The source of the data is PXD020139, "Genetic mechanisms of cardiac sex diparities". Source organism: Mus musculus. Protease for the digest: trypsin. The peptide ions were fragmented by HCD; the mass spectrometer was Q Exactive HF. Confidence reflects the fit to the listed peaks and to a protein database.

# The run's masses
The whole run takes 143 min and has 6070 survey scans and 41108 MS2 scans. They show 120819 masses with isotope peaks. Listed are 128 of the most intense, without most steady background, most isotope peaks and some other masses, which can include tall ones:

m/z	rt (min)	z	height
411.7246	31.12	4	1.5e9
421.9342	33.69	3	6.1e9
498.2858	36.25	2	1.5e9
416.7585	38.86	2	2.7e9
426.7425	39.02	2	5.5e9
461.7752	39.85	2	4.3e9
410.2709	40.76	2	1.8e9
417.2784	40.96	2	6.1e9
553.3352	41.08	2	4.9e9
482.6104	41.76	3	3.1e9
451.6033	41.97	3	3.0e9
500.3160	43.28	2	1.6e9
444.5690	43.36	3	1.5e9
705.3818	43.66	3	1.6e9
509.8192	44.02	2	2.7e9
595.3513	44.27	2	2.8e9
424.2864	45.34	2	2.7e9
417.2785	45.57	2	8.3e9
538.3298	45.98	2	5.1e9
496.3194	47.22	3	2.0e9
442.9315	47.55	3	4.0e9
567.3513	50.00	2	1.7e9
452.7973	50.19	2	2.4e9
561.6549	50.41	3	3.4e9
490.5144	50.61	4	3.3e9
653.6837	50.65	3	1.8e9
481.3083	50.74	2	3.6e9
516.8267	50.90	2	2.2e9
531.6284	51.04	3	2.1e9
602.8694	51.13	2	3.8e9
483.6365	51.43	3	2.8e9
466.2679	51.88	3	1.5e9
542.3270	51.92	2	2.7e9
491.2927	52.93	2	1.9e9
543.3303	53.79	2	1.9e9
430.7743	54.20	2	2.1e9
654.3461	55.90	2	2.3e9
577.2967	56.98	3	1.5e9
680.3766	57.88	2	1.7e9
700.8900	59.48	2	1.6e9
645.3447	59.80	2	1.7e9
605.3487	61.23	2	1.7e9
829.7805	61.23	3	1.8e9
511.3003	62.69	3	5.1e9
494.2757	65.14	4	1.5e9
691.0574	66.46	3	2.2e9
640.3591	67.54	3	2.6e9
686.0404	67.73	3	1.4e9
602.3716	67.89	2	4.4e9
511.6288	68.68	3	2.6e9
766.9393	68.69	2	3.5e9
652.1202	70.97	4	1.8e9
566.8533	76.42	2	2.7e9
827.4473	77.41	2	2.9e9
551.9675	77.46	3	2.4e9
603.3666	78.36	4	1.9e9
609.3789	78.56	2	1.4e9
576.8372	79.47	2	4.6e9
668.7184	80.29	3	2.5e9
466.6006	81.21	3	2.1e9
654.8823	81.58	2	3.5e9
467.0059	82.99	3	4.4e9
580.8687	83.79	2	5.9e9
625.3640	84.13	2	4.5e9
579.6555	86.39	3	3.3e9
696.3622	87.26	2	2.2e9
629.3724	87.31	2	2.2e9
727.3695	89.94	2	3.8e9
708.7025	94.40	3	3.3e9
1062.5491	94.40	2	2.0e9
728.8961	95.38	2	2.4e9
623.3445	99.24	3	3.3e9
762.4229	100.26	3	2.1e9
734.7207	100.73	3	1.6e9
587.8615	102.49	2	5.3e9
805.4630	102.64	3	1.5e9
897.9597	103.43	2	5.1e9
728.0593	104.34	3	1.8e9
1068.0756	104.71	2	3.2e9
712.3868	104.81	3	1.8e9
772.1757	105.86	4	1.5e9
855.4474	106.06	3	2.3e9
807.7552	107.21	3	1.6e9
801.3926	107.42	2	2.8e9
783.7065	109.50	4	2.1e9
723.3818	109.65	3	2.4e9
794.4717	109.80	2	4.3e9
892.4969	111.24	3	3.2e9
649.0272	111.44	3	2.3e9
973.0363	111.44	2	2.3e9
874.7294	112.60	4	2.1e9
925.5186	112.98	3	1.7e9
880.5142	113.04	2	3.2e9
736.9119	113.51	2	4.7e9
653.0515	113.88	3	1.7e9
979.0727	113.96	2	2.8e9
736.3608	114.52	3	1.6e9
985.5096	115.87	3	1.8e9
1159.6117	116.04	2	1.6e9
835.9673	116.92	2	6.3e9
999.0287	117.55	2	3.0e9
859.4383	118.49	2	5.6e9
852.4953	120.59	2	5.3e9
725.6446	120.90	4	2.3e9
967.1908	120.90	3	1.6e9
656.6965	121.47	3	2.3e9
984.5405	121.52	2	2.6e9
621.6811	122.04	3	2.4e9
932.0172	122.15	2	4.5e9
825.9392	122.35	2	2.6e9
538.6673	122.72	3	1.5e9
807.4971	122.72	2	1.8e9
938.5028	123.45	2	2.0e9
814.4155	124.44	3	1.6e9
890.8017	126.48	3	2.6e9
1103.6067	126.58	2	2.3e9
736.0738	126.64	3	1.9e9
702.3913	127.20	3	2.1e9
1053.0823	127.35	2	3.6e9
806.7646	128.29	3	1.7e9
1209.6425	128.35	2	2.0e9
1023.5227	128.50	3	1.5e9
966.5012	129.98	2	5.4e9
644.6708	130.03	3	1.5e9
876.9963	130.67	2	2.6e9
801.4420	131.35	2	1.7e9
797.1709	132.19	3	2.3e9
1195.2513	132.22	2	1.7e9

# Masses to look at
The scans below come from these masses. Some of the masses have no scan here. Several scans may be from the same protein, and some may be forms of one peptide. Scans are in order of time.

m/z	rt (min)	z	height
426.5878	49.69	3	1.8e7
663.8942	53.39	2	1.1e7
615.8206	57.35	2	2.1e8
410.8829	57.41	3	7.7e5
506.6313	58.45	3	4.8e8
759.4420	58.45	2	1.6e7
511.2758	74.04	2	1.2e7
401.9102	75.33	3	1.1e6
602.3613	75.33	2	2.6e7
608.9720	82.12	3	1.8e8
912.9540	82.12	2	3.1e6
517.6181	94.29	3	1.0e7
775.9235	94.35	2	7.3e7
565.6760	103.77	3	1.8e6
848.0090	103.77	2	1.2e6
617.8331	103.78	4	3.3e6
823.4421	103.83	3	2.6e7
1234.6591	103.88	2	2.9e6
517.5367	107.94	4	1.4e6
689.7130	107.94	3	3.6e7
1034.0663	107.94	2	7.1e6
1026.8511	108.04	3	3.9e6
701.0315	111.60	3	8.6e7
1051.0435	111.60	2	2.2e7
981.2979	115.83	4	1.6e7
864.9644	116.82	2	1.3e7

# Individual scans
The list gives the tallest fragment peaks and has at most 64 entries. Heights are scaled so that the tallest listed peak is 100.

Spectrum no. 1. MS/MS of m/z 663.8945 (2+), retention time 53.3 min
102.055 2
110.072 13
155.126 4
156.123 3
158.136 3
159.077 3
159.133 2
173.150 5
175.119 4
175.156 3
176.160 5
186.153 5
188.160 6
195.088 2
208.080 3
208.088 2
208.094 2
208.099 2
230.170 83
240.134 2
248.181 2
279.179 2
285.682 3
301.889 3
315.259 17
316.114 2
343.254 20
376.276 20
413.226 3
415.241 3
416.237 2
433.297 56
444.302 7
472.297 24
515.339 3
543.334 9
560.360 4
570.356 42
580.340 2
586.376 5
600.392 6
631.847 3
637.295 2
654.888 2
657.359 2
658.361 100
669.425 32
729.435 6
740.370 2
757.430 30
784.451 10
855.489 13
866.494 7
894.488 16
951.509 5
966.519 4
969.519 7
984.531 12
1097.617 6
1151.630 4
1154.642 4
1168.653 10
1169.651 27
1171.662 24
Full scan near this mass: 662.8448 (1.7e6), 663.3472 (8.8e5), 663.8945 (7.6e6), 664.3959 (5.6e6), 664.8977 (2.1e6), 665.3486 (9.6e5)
Fragment matches: [(102.055, "immonium E"), (110.072, "immonium H"), (195.088, "HG internal"), (230.170, "whole tag"), (315.259, "a1"), (316.114, "EAD internal"), (343.254, "b1"), (376.276, "y1"), (433.297, "y2"), (444.302, "a2"), (472.297, "b2"), (515.339, "a3"), (543.334, "b3"), (570.356, "y3"), (654.888, "precursor-H2O 2+"), (658.361, "b4"), (669.425, "y4"), (729.435, "a5"), (757.430, "b5"), (784.451, "y5"), (855.489, "y6"), (866.494, "a6"), (894.488, "b6"), (951.509, "b7"), (966.519, "y7-H2O"), (984.531, "y7")]
Proposed sequence: [+229.1629]-LEADVHGK[+229.1629]
Probability correct: 99%

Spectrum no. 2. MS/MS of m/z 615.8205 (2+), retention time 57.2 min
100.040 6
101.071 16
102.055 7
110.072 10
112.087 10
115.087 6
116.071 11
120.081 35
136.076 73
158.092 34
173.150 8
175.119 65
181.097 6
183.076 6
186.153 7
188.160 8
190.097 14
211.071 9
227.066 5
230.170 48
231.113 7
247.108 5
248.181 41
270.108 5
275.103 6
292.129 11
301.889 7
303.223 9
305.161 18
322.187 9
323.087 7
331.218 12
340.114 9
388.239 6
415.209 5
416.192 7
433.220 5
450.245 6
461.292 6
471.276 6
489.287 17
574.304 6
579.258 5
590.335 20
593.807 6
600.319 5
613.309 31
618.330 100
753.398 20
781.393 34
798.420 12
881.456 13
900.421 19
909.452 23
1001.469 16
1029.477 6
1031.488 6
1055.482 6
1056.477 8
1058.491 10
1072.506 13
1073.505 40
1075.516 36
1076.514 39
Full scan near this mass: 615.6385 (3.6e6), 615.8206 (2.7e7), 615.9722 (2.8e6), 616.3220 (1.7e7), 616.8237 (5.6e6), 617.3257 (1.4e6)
Fragment matches: [(101.071, "immonium Q"), (102.055, "immonium E"), (112.087, "immonium R-NH3"), (120.081, "immonium F"), (136.076, "immonium Y"), (158.092, "y1-NH3"), (175.119, "y1"), (230.170, "whole tag"), (292.129, "YQ internal"), (303.223, "a1"), (305.161, "y2-NH3"), (322.187, "y2"), (331.218, "b1"), (388.239, "b2"), (433.220, "y3-NH3"), (450.245, "y3"), (461.292, "a3"), (471.276, "b3-H2O"), (489.287, "b3"), (590.335, "a4"), (600.319, "b4-H2O"), (613.309, "y4"), (618.330, "b4"), (753.398, "a5"), (781.393, "b5"), (881.456, "a6"), (900.421, "y7"), (909.452, "b6")]
Proposed sequence: [+229.1629]-TGTEYQFR
Probability correct: 99%

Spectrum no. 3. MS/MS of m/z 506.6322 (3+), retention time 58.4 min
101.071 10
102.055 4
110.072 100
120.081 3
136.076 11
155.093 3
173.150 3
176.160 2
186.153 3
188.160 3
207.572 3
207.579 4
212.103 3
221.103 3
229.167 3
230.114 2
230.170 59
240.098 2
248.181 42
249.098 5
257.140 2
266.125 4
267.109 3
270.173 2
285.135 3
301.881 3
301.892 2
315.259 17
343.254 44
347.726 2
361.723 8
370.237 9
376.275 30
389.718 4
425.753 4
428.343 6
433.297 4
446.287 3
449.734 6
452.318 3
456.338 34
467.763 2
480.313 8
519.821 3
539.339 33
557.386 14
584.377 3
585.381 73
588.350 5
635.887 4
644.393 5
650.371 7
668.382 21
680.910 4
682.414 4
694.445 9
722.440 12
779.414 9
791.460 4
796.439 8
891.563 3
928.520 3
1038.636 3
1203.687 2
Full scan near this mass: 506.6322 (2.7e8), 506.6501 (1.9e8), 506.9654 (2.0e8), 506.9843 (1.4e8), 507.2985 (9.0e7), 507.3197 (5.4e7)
Fragment matches: [(101.071, "immonium Q"), (102.055, "immonium E"), (110.072, "immonium H"), (136.076, "immonium Y"), (230.170, "whole tag"), (249.098, "EH-H2O internal"), (266.125, "HQ internal"), (267.109, "EH internal"), (270.173, "y2 2+"), (315.259, "a1"), (343.254, "b1"), (361.723, "b4 2+"), (376.275, "y1"), (389.718, "y4-H2O 2+"), (425.753, "b5 2+"), (428.343, "a2"), (456.338, "b2"), (539.339, "y2"), (557.386, "a3"), (585.381, "b3"), (650.371, "y3-H2O"), (668.382, "y3"), (694.445, "a4"), (722.440, "b4"), (779.414, "y4-NH3"), (796.439, "y4")]
Proposed sequence: [+229.1629]-LIEHQEYK[+229.1629]
Probability correct: 99%

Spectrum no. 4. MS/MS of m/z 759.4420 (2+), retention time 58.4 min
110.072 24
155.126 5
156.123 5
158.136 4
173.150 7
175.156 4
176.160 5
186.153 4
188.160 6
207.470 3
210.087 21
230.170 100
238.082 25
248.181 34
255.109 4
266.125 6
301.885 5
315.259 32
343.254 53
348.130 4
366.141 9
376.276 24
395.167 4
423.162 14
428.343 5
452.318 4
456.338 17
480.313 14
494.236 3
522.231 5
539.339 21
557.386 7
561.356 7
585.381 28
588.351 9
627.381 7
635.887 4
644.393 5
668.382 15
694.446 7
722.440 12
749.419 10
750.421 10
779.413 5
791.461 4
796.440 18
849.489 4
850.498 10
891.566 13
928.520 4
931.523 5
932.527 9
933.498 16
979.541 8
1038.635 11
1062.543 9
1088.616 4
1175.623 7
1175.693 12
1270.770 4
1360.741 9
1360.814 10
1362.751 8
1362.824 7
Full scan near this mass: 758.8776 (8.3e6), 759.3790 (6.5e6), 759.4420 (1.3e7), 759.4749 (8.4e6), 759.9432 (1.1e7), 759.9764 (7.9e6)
Same neutral mass as scan 3, at another charge and at about the same time. Shared peaks include that scan's b1, b2, b3, b4, y1, y2, y3 and y4.
Fragment matches: [(110.072, "immonium H"), (230.170, "whole tag"), (266.125, "HQ internal"), (315.259, "a1"), (343.254, "b1"), (376.276, "y1"), (395.167, "EHQ internal"), (428.343, "a2"), (456.338, "b2"), (539.339, "y2"), (557.386, "a3"), (585.381, "b3"), (668.382, "y3"), (694.446, "a4"), (722.440, "b4"), (779.413, "y4-NH3"), (796.440, "y4"), (850.498, "b5"), (933.498, "y5"), (979.541, "b6"), (1062.543, "y6"), (1175.623, "y7")]
Proposed sequence: [+229.1629]-LIEHQEYK[+229.1629]
Probability correct: 99%

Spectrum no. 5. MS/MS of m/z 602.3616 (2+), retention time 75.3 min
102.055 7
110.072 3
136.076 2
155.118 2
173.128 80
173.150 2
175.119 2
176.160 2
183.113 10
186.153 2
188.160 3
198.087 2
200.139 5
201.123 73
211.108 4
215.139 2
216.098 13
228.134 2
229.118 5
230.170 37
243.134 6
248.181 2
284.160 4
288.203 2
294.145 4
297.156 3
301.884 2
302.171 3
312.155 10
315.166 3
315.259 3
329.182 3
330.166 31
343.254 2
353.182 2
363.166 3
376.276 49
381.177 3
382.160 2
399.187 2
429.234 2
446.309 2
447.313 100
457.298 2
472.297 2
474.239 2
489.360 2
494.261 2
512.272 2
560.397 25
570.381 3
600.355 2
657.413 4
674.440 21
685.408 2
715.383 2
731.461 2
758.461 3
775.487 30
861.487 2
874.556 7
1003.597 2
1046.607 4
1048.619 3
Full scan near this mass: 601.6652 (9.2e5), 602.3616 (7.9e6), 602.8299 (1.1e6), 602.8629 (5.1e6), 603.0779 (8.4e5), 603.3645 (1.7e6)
Fragment matches: [(102.055, "immonium E"), (173.128, "a2"), (183.113, "b2-H2O"), (198.087, "TN-H2O internal"), (200.139, "NI-CO internal"), (201.123, "b2"), (211.108, "EV-H2O internal"), (215.139, "LE-CO internal"), (216.098, "TN internal"), (228.134, "NI internal"), (229.118, "EV internal"), (230.170, "whole tag"), (243.134, "LE internal"), (297.156, "VTN-H2O internal"), (302.171, "a3"), (312.155, "b3-H2O"), (315.166, "VTN internal"), (329.182, "TNI internal"), (330.166, "b3"), (376.276, "y1"), (429.234, "b4"), (447.313, "y2"), (512.272, "b5-H2O"), (560.397, "y3"), (657.413, "y4-NH3"), (674.440, "y4"), (758.461, "y5-NH3"), (775.487, "y5"), (874.556, "y6"), (1003.597, "y7")]
Proposed sequence: SLEVTNIAK[+229.1629]
Probability correct: 99%

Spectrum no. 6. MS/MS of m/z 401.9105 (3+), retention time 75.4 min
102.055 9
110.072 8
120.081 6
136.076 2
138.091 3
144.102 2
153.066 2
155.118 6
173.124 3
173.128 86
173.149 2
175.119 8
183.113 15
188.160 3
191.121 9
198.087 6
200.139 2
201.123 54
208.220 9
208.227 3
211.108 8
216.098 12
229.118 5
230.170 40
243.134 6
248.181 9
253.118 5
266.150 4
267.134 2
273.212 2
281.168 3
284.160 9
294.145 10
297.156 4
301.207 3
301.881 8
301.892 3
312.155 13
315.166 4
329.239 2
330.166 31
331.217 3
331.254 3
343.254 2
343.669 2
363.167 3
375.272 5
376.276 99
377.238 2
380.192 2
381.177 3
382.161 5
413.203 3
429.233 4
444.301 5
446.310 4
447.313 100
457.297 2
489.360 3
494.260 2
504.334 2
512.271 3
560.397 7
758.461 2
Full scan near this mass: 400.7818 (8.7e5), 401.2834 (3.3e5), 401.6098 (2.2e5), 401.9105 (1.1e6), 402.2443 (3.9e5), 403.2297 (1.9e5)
Same neutral mass as scan 5, in a different charge state and at about the same time. Shared peaks include scan 5's b2, b3, b4, y1, y2 and y3.
Fragment matches: [(102.055, "immonium E"), (173.128, "a2"), (183.113, "b2-H2O"), (198.087, "TN-H2O internal"), (201.123, "b2"), (211.108, "EV-H2O internal"), (216.098, "TN internal"), (229.118, "EV internal"), (230.170, "whole tag"), (243.134, "LE internal"), (297.156, "VTN-H2O internal"), (312.155, "b3-H2O"), (315.166, "VTN internal"), (330.166, "b3"), (376.276, "y1"), (429.233, "b4"), (447.313, "y2"), (512.271, "b5-H2O"), (560.397, "y3"), (758.461, "y5-NH3")]
Proposed sequence: SLEVTNIAK[+229.1629]
Probability correct: 99%

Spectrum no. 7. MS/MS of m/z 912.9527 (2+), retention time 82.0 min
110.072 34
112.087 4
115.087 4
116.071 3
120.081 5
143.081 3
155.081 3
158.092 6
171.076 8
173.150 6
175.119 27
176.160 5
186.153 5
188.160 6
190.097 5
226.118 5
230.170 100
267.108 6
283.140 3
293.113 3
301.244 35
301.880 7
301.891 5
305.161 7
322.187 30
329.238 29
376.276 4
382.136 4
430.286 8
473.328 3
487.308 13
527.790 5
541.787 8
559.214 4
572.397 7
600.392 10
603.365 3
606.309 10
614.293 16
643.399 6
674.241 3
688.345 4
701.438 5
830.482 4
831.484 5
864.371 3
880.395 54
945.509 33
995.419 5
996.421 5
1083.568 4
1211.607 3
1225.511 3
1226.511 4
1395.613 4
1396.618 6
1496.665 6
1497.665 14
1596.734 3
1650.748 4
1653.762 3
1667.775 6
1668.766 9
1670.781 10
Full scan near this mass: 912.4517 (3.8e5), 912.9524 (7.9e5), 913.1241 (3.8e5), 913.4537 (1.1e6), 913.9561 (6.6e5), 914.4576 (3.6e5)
Fragment matches: [(110.072, "immonium H"), (112.087, "immonium R-NH3"), (120.081, "immonium F"), (158.092, "y1-NH3"), (175.119, "y1"), (230.170, "whole tag"), (267.108, "HE internal"), (293.113, "EY internal"), (301.244, "a1"), (305.161, "y2-NH3"), (322.187, "y2"), (329.238, "b1"), (382.136, "EDH internal"), (430.286, "b2"), (487.308, "b3"), (541.787, "b8 2+"), (559.214, "HEYE internal"), (572.397, "a4"), (600.392, "b4"), (606.309, "b9 2+"), (614.293, "y4"), (701.438, "b5"), (830.482, "b6"), (880.395, "y6"), (945.509, "b7"), (995.419, "y7"), (996.421, "y7 isotope"), (1211.607, "b9"), (1225.511, "y9"), (1226.511, "y9 isotope"), (1395.613, "y11"), (1396.618, "y11 isotope"), (1496.665, "y12")]
Proposed sequence: [+229.1629]-VTGLTEDHEYEFR
Probability correct: 99%

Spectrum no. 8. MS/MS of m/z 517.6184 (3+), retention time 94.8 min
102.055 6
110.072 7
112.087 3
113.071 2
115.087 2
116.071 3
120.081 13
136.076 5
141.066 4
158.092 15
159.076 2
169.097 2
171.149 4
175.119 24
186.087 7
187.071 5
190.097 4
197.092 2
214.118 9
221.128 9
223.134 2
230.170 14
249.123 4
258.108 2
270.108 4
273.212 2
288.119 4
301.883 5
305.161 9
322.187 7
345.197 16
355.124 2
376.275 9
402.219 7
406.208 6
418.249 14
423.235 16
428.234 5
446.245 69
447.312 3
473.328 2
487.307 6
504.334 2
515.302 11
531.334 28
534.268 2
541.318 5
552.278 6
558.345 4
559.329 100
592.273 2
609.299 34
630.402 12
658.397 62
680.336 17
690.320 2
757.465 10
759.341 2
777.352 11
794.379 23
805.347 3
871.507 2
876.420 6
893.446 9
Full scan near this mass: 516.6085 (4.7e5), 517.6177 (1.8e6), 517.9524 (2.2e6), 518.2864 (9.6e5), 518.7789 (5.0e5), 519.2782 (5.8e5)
Fragment matches: [(102.055, "immonium E"), (112.087, "immonium R-NH3"), (120.081, "immonium F"), (158.092, "y1-NH3"), (159.076, "GE-CO internal"), (175.119, "y1"), (186.087, "NA internal"), (187.071, "GE internal"), (214.118, "VN internal"), (221.128, "TF-CO internal"), (230.170, "whole tag"), (249.123, "TF internal"), (258.108, "AGE internal"), (270.108, "GET-H2O internal"), (288.119, "GET internal"), (305.161, "y2-NH3"), (322.187, "y2"), (345.197, "b1"), (406.208, "y3-NH3"), (418.249, "a2"), (423.235, "y3"), (428.234, "b2-H2O"), (446.245, "b2"), (531.334, "a3"), (534.268, "y4-H2O"), (541.318, "b3-H2O"), (552.278, "y4"), (559.329, "b3"), (592.273, "y5-NH3"), (609.299, "y5"), (630.402, "a4"), (658.397, "b4"), (680.336, "y6"), (757.465, "b5"), (777.352, "y7-NH3"), (794.379, "y7"), (871.507, "b6"), (876.420, "y8-NH3"), (893.446, "y8")]
Proposed sequence: [+229.1629]-DTIVVNAGETFR
Probability correct: 99%

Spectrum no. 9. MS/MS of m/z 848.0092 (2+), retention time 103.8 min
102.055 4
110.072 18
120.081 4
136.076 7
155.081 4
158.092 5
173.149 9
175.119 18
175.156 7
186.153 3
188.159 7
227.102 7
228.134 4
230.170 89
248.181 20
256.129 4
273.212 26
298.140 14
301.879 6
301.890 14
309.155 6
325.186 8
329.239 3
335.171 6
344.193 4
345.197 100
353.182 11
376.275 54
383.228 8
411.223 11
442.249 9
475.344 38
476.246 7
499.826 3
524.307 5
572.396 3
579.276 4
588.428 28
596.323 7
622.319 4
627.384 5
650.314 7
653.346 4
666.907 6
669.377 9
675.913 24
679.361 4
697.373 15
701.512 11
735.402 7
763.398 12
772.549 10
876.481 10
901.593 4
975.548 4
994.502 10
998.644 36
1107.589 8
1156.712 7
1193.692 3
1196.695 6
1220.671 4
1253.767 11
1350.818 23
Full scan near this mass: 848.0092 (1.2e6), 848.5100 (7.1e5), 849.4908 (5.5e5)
Fragment matches: [(102.055, "immonium E"), (155.081, "PG internal"), (227.102, "PE internal"), (230.170, "whole tag"), (256.129, "PGT internal"), (298.140, "PEA internal"), (345.197, "b1"), (353.182, "PPGT internal"), (376.275, "y1"), (411.223, "PEAI internal"), (442.249, "b2"), (475.344, "y2"), (499.826, "y7 2+"), (524.307, "PEAII internal"), (579.276, "PPGTPE internal"), (588.428, "y3"), (596.323, "b4"), (627.384, "y10 2+"), (666.907, "y11-H2O 2+"), (669.377, "a5"), (675.913, "y11 2+"), (679.361, "b5-H2O"), (697.373, "b5"), (701.512, "y4"), (772.549, "y5"), (901.593, "y6"), (994.502, "b8"), (998.644, "y7"), (1107.589, "b9"), (1156.712, "y9"), (1220.671, "b10"), (1253.767, "y10"), (1350.818, "y11")]
Proposed sequence: [+229.1629]-DPPGTPEAIIVK[+229.1629]
Probability correct: 99%

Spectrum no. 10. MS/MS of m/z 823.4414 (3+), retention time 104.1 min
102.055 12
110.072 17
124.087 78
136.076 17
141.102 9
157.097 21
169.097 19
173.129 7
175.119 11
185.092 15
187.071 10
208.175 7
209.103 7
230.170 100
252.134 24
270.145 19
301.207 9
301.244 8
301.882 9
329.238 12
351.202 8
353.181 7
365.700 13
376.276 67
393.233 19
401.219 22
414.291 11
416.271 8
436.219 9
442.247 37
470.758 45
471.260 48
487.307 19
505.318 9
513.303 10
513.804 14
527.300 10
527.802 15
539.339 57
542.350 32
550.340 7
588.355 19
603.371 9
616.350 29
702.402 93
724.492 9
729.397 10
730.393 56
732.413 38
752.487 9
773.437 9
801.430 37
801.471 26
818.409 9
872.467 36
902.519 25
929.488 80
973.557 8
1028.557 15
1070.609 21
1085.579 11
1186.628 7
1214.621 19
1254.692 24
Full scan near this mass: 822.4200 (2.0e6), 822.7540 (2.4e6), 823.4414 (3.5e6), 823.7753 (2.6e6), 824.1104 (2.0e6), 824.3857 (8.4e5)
Fragment matches: [(102.055, "immonium E"), (136.076, "immonium Y"), (141.102, "PA-CO internal"), (157.097, "GV internal"), (169.097, "PA internal"), (185.092, "PS internal"), (187.071, "GE internal"), (230.170, "whole tag"), (252.134, "PAT-H2O internal"), (270.145, "PAT internal"), (301.244, "a1"), (329.238, "b1"), (353.181, "PSPA internal"), (376.276, "y1"), (416.271, "b2"), (487.307, "b3"), (539.339, "y2"), (588.355, "a4"), (616.350, "b4"), (702.402, "y3"), (730.393, "b5"), (773.437, "a6"), (801.430, "b6"), (801.471, "y4"), (872.467, "b7"), (902.519, "y5"), (929.488, "b8"), (973.557, "y6"), (1028.557, "b9"), (1070.609, "y7"), (1085.579, "b10"), (1186.628, "a11"), (1214.621, "b11"), (1254.692, "y9")]
Proposed sequence: [+229.1629]-VSAENAAGVGEPSPATVYYK[+229.1629]
Probability correct: 99%

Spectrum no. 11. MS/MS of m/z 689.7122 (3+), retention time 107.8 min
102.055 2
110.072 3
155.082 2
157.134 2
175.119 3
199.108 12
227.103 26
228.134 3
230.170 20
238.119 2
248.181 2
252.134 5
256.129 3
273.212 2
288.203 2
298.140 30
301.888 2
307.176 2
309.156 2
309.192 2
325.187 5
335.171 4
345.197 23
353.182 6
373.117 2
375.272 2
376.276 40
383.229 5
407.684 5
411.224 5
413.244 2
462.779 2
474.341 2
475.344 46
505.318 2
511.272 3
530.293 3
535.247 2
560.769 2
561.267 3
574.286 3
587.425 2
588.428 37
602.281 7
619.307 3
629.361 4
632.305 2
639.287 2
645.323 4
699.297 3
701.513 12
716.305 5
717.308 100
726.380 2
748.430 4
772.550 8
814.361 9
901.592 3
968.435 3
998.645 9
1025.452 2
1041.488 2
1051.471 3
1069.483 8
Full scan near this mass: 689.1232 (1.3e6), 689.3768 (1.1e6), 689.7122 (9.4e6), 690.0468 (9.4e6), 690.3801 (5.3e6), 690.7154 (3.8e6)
Against scan 9, this peptide measures about 372.11 Da heavier. The peaks in common include scan 9's b1, y1, y2, y3, y4, y5, y6 and y7. Moved by the same mass: that scan's b2 to 814.361 (b5 here), b4 to 968.435 (b7 here), b5 to 1069.483 (b8 here).
Fragment matches: [(102.055, "immonium E"), (155.082, "PG internal"), (199.108, "TP internal"), (227.103, "PE internal"), (230.170, "whole tag"), (238.119, "PGT-H2O internal"), (252.134, "PPG internal"), (256.129, "PGT internal"), (298.140, "PEA internal"), (345.197, "b1"), (353.182, "PPGT internal"), (373.117, "PC[+57.0215]D internal"), (376.276, "y1"), (411.224, "PEAI internal"), (475.344, "y2"), (574.286, "a3"), (588.428, "y3"), (602.281, "b3"), (699.297, "b4-H2O"), (701.513, "y4"), (717.308, "b4"), (772.550, "y5"), (814.361, "b5"), (901.592, "y6"), (968.435, "b7"), (998.645, "y7"), (1041.488, "a8"), (1051.471, "b8-H2O"), (1069.483, "b8")]
Proposed sequence: [+229.1629]-DPC[+57.0215]DPPGTPEAIIVK[+229.1629]
Probability correct: 99%

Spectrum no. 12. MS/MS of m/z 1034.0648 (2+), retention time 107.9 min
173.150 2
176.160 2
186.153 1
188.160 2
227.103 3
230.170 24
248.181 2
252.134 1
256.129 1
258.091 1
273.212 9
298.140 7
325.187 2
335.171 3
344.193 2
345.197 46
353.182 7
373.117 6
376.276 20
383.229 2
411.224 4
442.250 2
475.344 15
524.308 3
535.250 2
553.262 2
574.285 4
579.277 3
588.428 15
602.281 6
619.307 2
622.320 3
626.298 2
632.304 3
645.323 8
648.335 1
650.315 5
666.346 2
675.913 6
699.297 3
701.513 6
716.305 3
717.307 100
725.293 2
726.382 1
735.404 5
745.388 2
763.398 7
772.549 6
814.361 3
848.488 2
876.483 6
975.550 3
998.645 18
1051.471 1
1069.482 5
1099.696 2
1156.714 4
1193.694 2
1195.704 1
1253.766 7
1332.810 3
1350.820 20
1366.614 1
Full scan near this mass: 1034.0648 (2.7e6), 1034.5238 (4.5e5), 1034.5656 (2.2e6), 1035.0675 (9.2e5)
The same neutral mass as scan 11, at another charge and at about the same time. Recurring here: scan 11's b5, b8, y1, y2, y3, y4, y5 and y7.
Fragment matches: [(227.103, "PE internal"), (230.170, "whole tag"), (252.134, "PPG internal"), (256.129, "PGT internal"), (258.091, "PC[+57.0215] internal"), (298.140, "PEA internal"), (345.197, "b1"), (353.182, "PPGT internal"), (373.117, "PC[+57.0215]D internal"), (376.276, "y1"), (411.224, "PEAI internal"), (442.250, "b2"), (475.344, "y2"), (524.308, "PEAII internal"), (553.262, "PGTPEA internal"), (574.285, "a3"), (579.277, "PPGTPE internal"), (588.428, "y3"), (602.281, "b3"), (675.913, "y11 2+"), (699.297, "b4-H2O"), (701.513, "y4"), (717.307, "b4"), (772.549, "y5"), (814.361, "b5"), (998.645, "y7"), (1051.471, "b8-H2O"), (1069.482, "b8"), (1099.696, "y8"), (1156.714, "y9"), (1253.766, "y10"), (1332.810, "y11-H2O"), (1350.820, "y11"), (1366.614, "b11")]
Proposed sequence: [+229.1629]-DPC[+57.0215]DPPGTPEAIIVK[+229.1629]
Probability correct: 99%

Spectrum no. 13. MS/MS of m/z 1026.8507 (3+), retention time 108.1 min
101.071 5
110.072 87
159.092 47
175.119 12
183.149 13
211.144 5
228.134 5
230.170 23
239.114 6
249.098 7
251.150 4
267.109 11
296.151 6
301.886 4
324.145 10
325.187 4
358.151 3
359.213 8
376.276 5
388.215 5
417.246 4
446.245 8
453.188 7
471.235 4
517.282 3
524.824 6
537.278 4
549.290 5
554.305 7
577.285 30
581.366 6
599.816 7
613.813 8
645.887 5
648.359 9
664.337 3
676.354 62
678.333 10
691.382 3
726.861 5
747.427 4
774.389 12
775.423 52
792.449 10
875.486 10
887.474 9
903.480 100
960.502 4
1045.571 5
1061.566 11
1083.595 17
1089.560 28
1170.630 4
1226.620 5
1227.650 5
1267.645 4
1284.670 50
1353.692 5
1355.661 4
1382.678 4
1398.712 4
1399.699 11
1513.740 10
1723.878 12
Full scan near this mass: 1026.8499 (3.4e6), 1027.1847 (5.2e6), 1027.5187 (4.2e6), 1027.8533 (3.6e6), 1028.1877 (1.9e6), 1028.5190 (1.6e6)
Fragment matches: [(101.071, "immonium Q"), (110.072, "immonium H"), (159.092, "immonium W"), (175.119, "y1"), (183.149, "PI-CO internal"), (211.144, "PI internal"), (228.134, "VQ internal"), (230.170, "whole tag"), (239.114, "HE-CO internal"), (249.098, "HE-H2O internal"), (251.150, "HL internal"), (267.109, "HE internal"), (296.151, "WH-CO internal"), (324.145, "WH internal"), (325.187, "PIN internal"), (358.151, "GYH internal"), (359.213, "b1"), (417.246, "y3"), (446.245, "b2"), (453.188, "WHE internal"), (471.235, "IGYH internal"), (537.278, "y4-NH3"), (549.290, "a3"), (554.305, "y4"), (577.285, "b3"), (613.813, "b8 2+"), (648.359, "a4"), (676.354, "b4"), (678.333, "b9 2+"), (726.861, "b10 2+"), (747.427, "a5"), (774.389, "y6"), (775.423, "b5"), (875.486, "a6"), (887.474, "y7"), (903.480, "b6"), (1061.566, "a7"), (1083.595, "y9"), (1089.560, "b7"), (1170.630, "y10"), (1226.620, "b8"), (1227.650, "y11"), (1267.645, "y12-NH3"), (1284.670, "y12"), (1355.661, "b9"), (1382.678, "y13-NH3"), (1399.699, "y13"), (1513.740, "y14"), (1723.878, "y16")]
Proposed sequence: [+229.1629]-ESMVVQWHEPINN[+0.9840]GGSPVIGYHLER
Probability correct: 90%

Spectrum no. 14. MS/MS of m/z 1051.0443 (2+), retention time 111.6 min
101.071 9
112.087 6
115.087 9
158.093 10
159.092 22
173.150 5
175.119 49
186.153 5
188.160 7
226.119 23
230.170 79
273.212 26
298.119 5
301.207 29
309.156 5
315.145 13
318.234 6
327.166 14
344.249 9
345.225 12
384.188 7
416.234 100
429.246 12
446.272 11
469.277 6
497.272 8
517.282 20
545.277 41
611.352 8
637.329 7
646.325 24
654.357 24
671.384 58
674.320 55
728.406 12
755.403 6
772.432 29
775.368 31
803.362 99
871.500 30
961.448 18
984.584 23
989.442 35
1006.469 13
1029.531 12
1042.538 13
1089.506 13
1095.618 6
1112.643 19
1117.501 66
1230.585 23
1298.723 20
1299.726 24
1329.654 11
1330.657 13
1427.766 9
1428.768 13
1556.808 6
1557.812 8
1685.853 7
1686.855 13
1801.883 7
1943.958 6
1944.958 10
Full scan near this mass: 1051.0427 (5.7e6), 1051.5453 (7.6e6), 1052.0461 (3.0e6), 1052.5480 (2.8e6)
Fragment matches: [(101.071, "immonium Q"), (112.087, "immonium R-NH3"), (158.093, "y1-NH3"), (159.092, "immonium W"), (175.119, "y1"), (226.119, "PQ internal"), (230.170, "whole tag"), (273.212, "a1"), (301.207, "b1"), (309.156, "TPQ-H2O internal"), (315.145, "WQ internal"), (327.166, "TPQ internal"), (345.225, "y3"), (384.188, "PQTG internal"), (416.234, "b2"), (429.246, "y4-NH3"), (446.272, "y4"), (497.272, "PQTGL internal"), (517.282, "a3"), (545.277, "b3"), (646.325, "a4"), (654.357, "y6-NH3"), (671.384, "y6"), (674.320, "b4"), (755.403, "y7-NH3"), (772.432, "y7"), (775.368, "a5"), (803.362, "b5"), (871.500, "y8"), (961.448, "a6"), (984.584, "y9"), (989.442, "b6"), (1042.538, "precursor-NH3 2+"), (1089.506, "a7"), (1095.618, "y10-NH3"), (1112.643, "y10"), (1117.501, "b7"), (1230.585, "b8"), (1298.723, "y11"), (1299.726, "y11 isotope"), (1329.654, "b9"), (1330.657, "b9 isotope"), (1427.766, "y12"), (1428.768, "y12 isotope"), (1556.808, "y13"), (1557.812, "y13 isotope"), (1685.853, "y14"), (1686.855, "y14 isotope")]
Proposed sequence: [+229.1629]-ADEEEWQIVTPQTGLR
Probability correct: 99%

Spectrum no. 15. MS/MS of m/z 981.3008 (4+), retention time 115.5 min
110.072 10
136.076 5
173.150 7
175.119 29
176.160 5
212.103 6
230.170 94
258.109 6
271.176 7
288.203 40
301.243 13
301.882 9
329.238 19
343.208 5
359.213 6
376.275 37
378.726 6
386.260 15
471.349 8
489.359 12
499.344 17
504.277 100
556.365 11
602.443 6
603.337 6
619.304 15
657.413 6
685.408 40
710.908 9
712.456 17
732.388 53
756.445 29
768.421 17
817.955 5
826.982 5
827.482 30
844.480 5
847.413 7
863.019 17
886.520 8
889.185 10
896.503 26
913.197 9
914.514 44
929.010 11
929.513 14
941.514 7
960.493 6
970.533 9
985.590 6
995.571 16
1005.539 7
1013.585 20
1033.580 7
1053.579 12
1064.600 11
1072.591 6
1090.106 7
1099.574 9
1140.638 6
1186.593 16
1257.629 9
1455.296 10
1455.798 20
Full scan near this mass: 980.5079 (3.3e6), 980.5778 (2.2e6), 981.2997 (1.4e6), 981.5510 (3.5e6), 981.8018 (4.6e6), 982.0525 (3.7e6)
Fragment matches: [(175.119, "y1"), (230.170, "whole tag"), (258.109, "GEA internal"), (271.176, "y2-NH3"), (288.203, "y2"), (301.243, "a1"), (329.238, "b1"), (386.260, "b2"), (471.349, "a3"), (499.344, "b3"), (504.277, "y4"), (556.365, "b4"), (619.304, "y5"), (657.413, "a5"), (685.408, "b5"), (712.456, "PGTVK[+229.1629] internal"), (732.388, "y6"), (756.445, "b6"), (827.482, "b7"), (847.413, "y7"), (863.019, "b14 2+"), (886.520, "a8"), (889.185, "b20 3+"), (896.503, "b8-H2O"), (914.514, "b8"), (929.010, "y14 2+"), (929.513, "y14 2+ isotope"), (941.514, "PEDK[+229.1629]LE internal"), (960.493, "y8"), (970.533, "y22 3+"), (985.590, "a9"), (995.571, "b9-H2O"), (1013.585, "b9"), (1033.580, "b17 2+"), (1099.574, "y17 2+"), (1186.593, "y10"), (1257.629, "y11"), (1455.296, "y22 2+"), (1455.798, "y22 2+ isotope")]
Proposed sequence: [+229.1629]-VGLGEAASVPGTVK[+229.1629]PEDK[+229.1629]LEAPELDLDSELR
Probability correct: 99%

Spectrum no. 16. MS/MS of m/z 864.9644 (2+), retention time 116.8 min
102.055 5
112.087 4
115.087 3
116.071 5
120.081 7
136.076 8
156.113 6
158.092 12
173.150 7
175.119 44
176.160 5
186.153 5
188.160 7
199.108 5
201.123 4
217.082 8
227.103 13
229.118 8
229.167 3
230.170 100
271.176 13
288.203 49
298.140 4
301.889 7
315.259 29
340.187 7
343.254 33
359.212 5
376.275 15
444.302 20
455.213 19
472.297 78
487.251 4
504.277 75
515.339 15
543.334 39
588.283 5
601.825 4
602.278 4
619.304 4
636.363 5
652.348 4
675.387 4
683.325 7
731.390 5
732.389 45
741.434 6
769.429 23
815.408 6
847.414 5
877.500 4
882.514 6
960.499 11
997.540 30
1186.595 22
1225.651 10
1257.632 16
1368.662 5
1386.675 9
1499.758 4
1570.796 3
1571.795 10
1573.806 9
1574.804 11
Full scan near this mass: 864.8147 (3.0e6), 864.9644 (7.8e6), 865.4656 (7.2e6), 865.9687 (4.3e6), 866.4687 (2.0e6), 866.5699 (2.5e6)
Compared with scan 15, this peptide measures about 2193.26 Da lighter. Shared peaks include scan 15's y2, y4, y5, y6, y7, y8, y10 and y11.
Fragment matches: [(102.055, "immonium E"), (112.087, "immonium R-NH3"), (158.092, "y1-NH3"), (175.119, "y1"), (199.108, "PE-CO internal"), (201.123, "LD-CO internal"), (217.082, "SE internal"), (227.103, "PE internal"), (229.118, "LD internal"), (230.170, "whole tag"), (271.176, "y2-NH3"), (288.203, "y2"), (298.140, "EAP internal"), (315.259, "a1"), (340.187, "PEL internal"), (343.254, "b1"), (444.302, "a2"), (455.213, "PELD internal"), (472.297, "b2"), (487.251, "y4-NH3"), (504.277, "y4"), (515.339, "a3"), (543.334, "b3"), (602.278, "y5-NH3"), (619.304, "y5"), (683.325, "PELDLD internal"), (732.389, "y6"), (741.434, "a5"), (769.429, "b5"), (847.414, "y7"), (882.514, "b6"), (960.499, "y8"), (997.540, "b7"), (1186.595, "y10"), (1225.651, "b9"), (1257.632, "y11"), (1368.662, "y12-H2O"), (1386.675, "y12")]
Proposed sequence: [+229.1629]-LEAPELDLDSELR
Probability correct: 99%

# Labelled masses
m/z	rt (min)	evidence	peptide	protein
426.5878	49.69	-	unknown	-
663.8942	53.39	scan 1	[+229.1629]-LEADVHGK[+229.1629]	Ttn
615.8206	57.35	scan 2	[+229.1629]-TGTEYQFR	Ttn
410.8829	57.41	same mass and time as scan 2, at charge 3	[+229.1629]-TGTEYQFR	Ttn
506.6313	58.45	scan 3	[+229.1629]-LIEHQEYK[+229.1629]	Ttn
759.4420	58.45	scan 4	[+229.1629]-LIEHQEYK[+229.1629]	Ttn
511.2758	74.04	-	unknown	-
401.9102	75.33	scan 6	SLEVTNIAK[+229.1629]	Ttn
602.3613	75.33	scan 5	SLEVTNIAK[+229.1629]	Ttn
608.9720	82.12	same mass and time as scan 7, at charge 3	[+229.1629]-VTGLTEDHEYEFR	Ttn
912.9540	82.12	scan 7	[+229.1629]-VTGLTEDHEYEFR	Ttn
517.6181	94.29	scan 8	[+229.1629]-DTIVVNAGETFR	Ttn
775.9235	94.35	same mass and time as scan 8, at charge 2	[+229.1629]-DTIVVNAGETFR	Ttn
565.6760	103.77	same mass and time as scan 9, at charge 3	[+229.1629]-DPPGTPEAIIVK[+229.1629]	Ttn
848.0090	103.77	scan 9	[+229.1629]-DPPGTPEAIIVK[+229.1629]	Ttn
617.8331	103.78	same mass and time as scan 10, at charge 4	[+229.1629]-VSAENAAGVGEPSPATVYYK[+229.1629]	Ttn
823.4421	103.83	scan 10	[+229.1629]-VSAENAAGVGEPSPATVYYK[+229.1629]	Ttn
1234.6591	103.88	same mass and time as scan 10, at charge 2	[+229.1629]-VSAENAAGVGEPSPATVYYK[+229.1629]	Ttn
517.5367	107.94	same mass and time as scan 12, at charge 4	[+229.1629]-DPC[+57.0215]DPPGTPEAIIVK[+229.1629]	Ttn
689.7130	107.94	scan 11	[+229.1629]-DPC[+57.0215]DPPGTPEAIIVK[+229.1629]	Ttn
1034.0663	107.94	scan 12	[+229.1629]-DPC[+57.0215]DPPGTPEAIIVK[+229.1629]	Ttn
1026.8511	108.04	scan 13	[+229.1629]-ESMVVQWHEPINN[+0.9840]GGSPVIGYHLER	Ttn
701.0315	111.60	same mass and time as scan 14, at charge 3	[+229.1629]-ADEEEWQIVTPQTGLR	Ttn
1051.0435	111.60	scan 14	[+229.1629]-ADEEEWQIVTPQTGLR	Ttn
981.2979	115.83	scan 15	[+229.1629]-VGLGEAASVPGTVK[+229.1629]PEDK[+229.1629]LEAPELDLDSELR	Ttn
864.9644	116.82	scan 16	[+229.1629]-LEAPELDLDSELR	Ttn

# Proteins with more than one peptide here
- Scans 1, 2, 3, 4, 5, 6, 7, 8, 9, 10, 11, 12, 13, 14, 15 and 16: 13 peptides of Titin (Ttn, A2ASS6). These scans cover residues 25178-25185, 25226-25250, 25308-25322, 25422-25441, 25613-25621, 25669-25701, 25750-25765, 25774-25781 and 25790-25820 of its 35213 residues.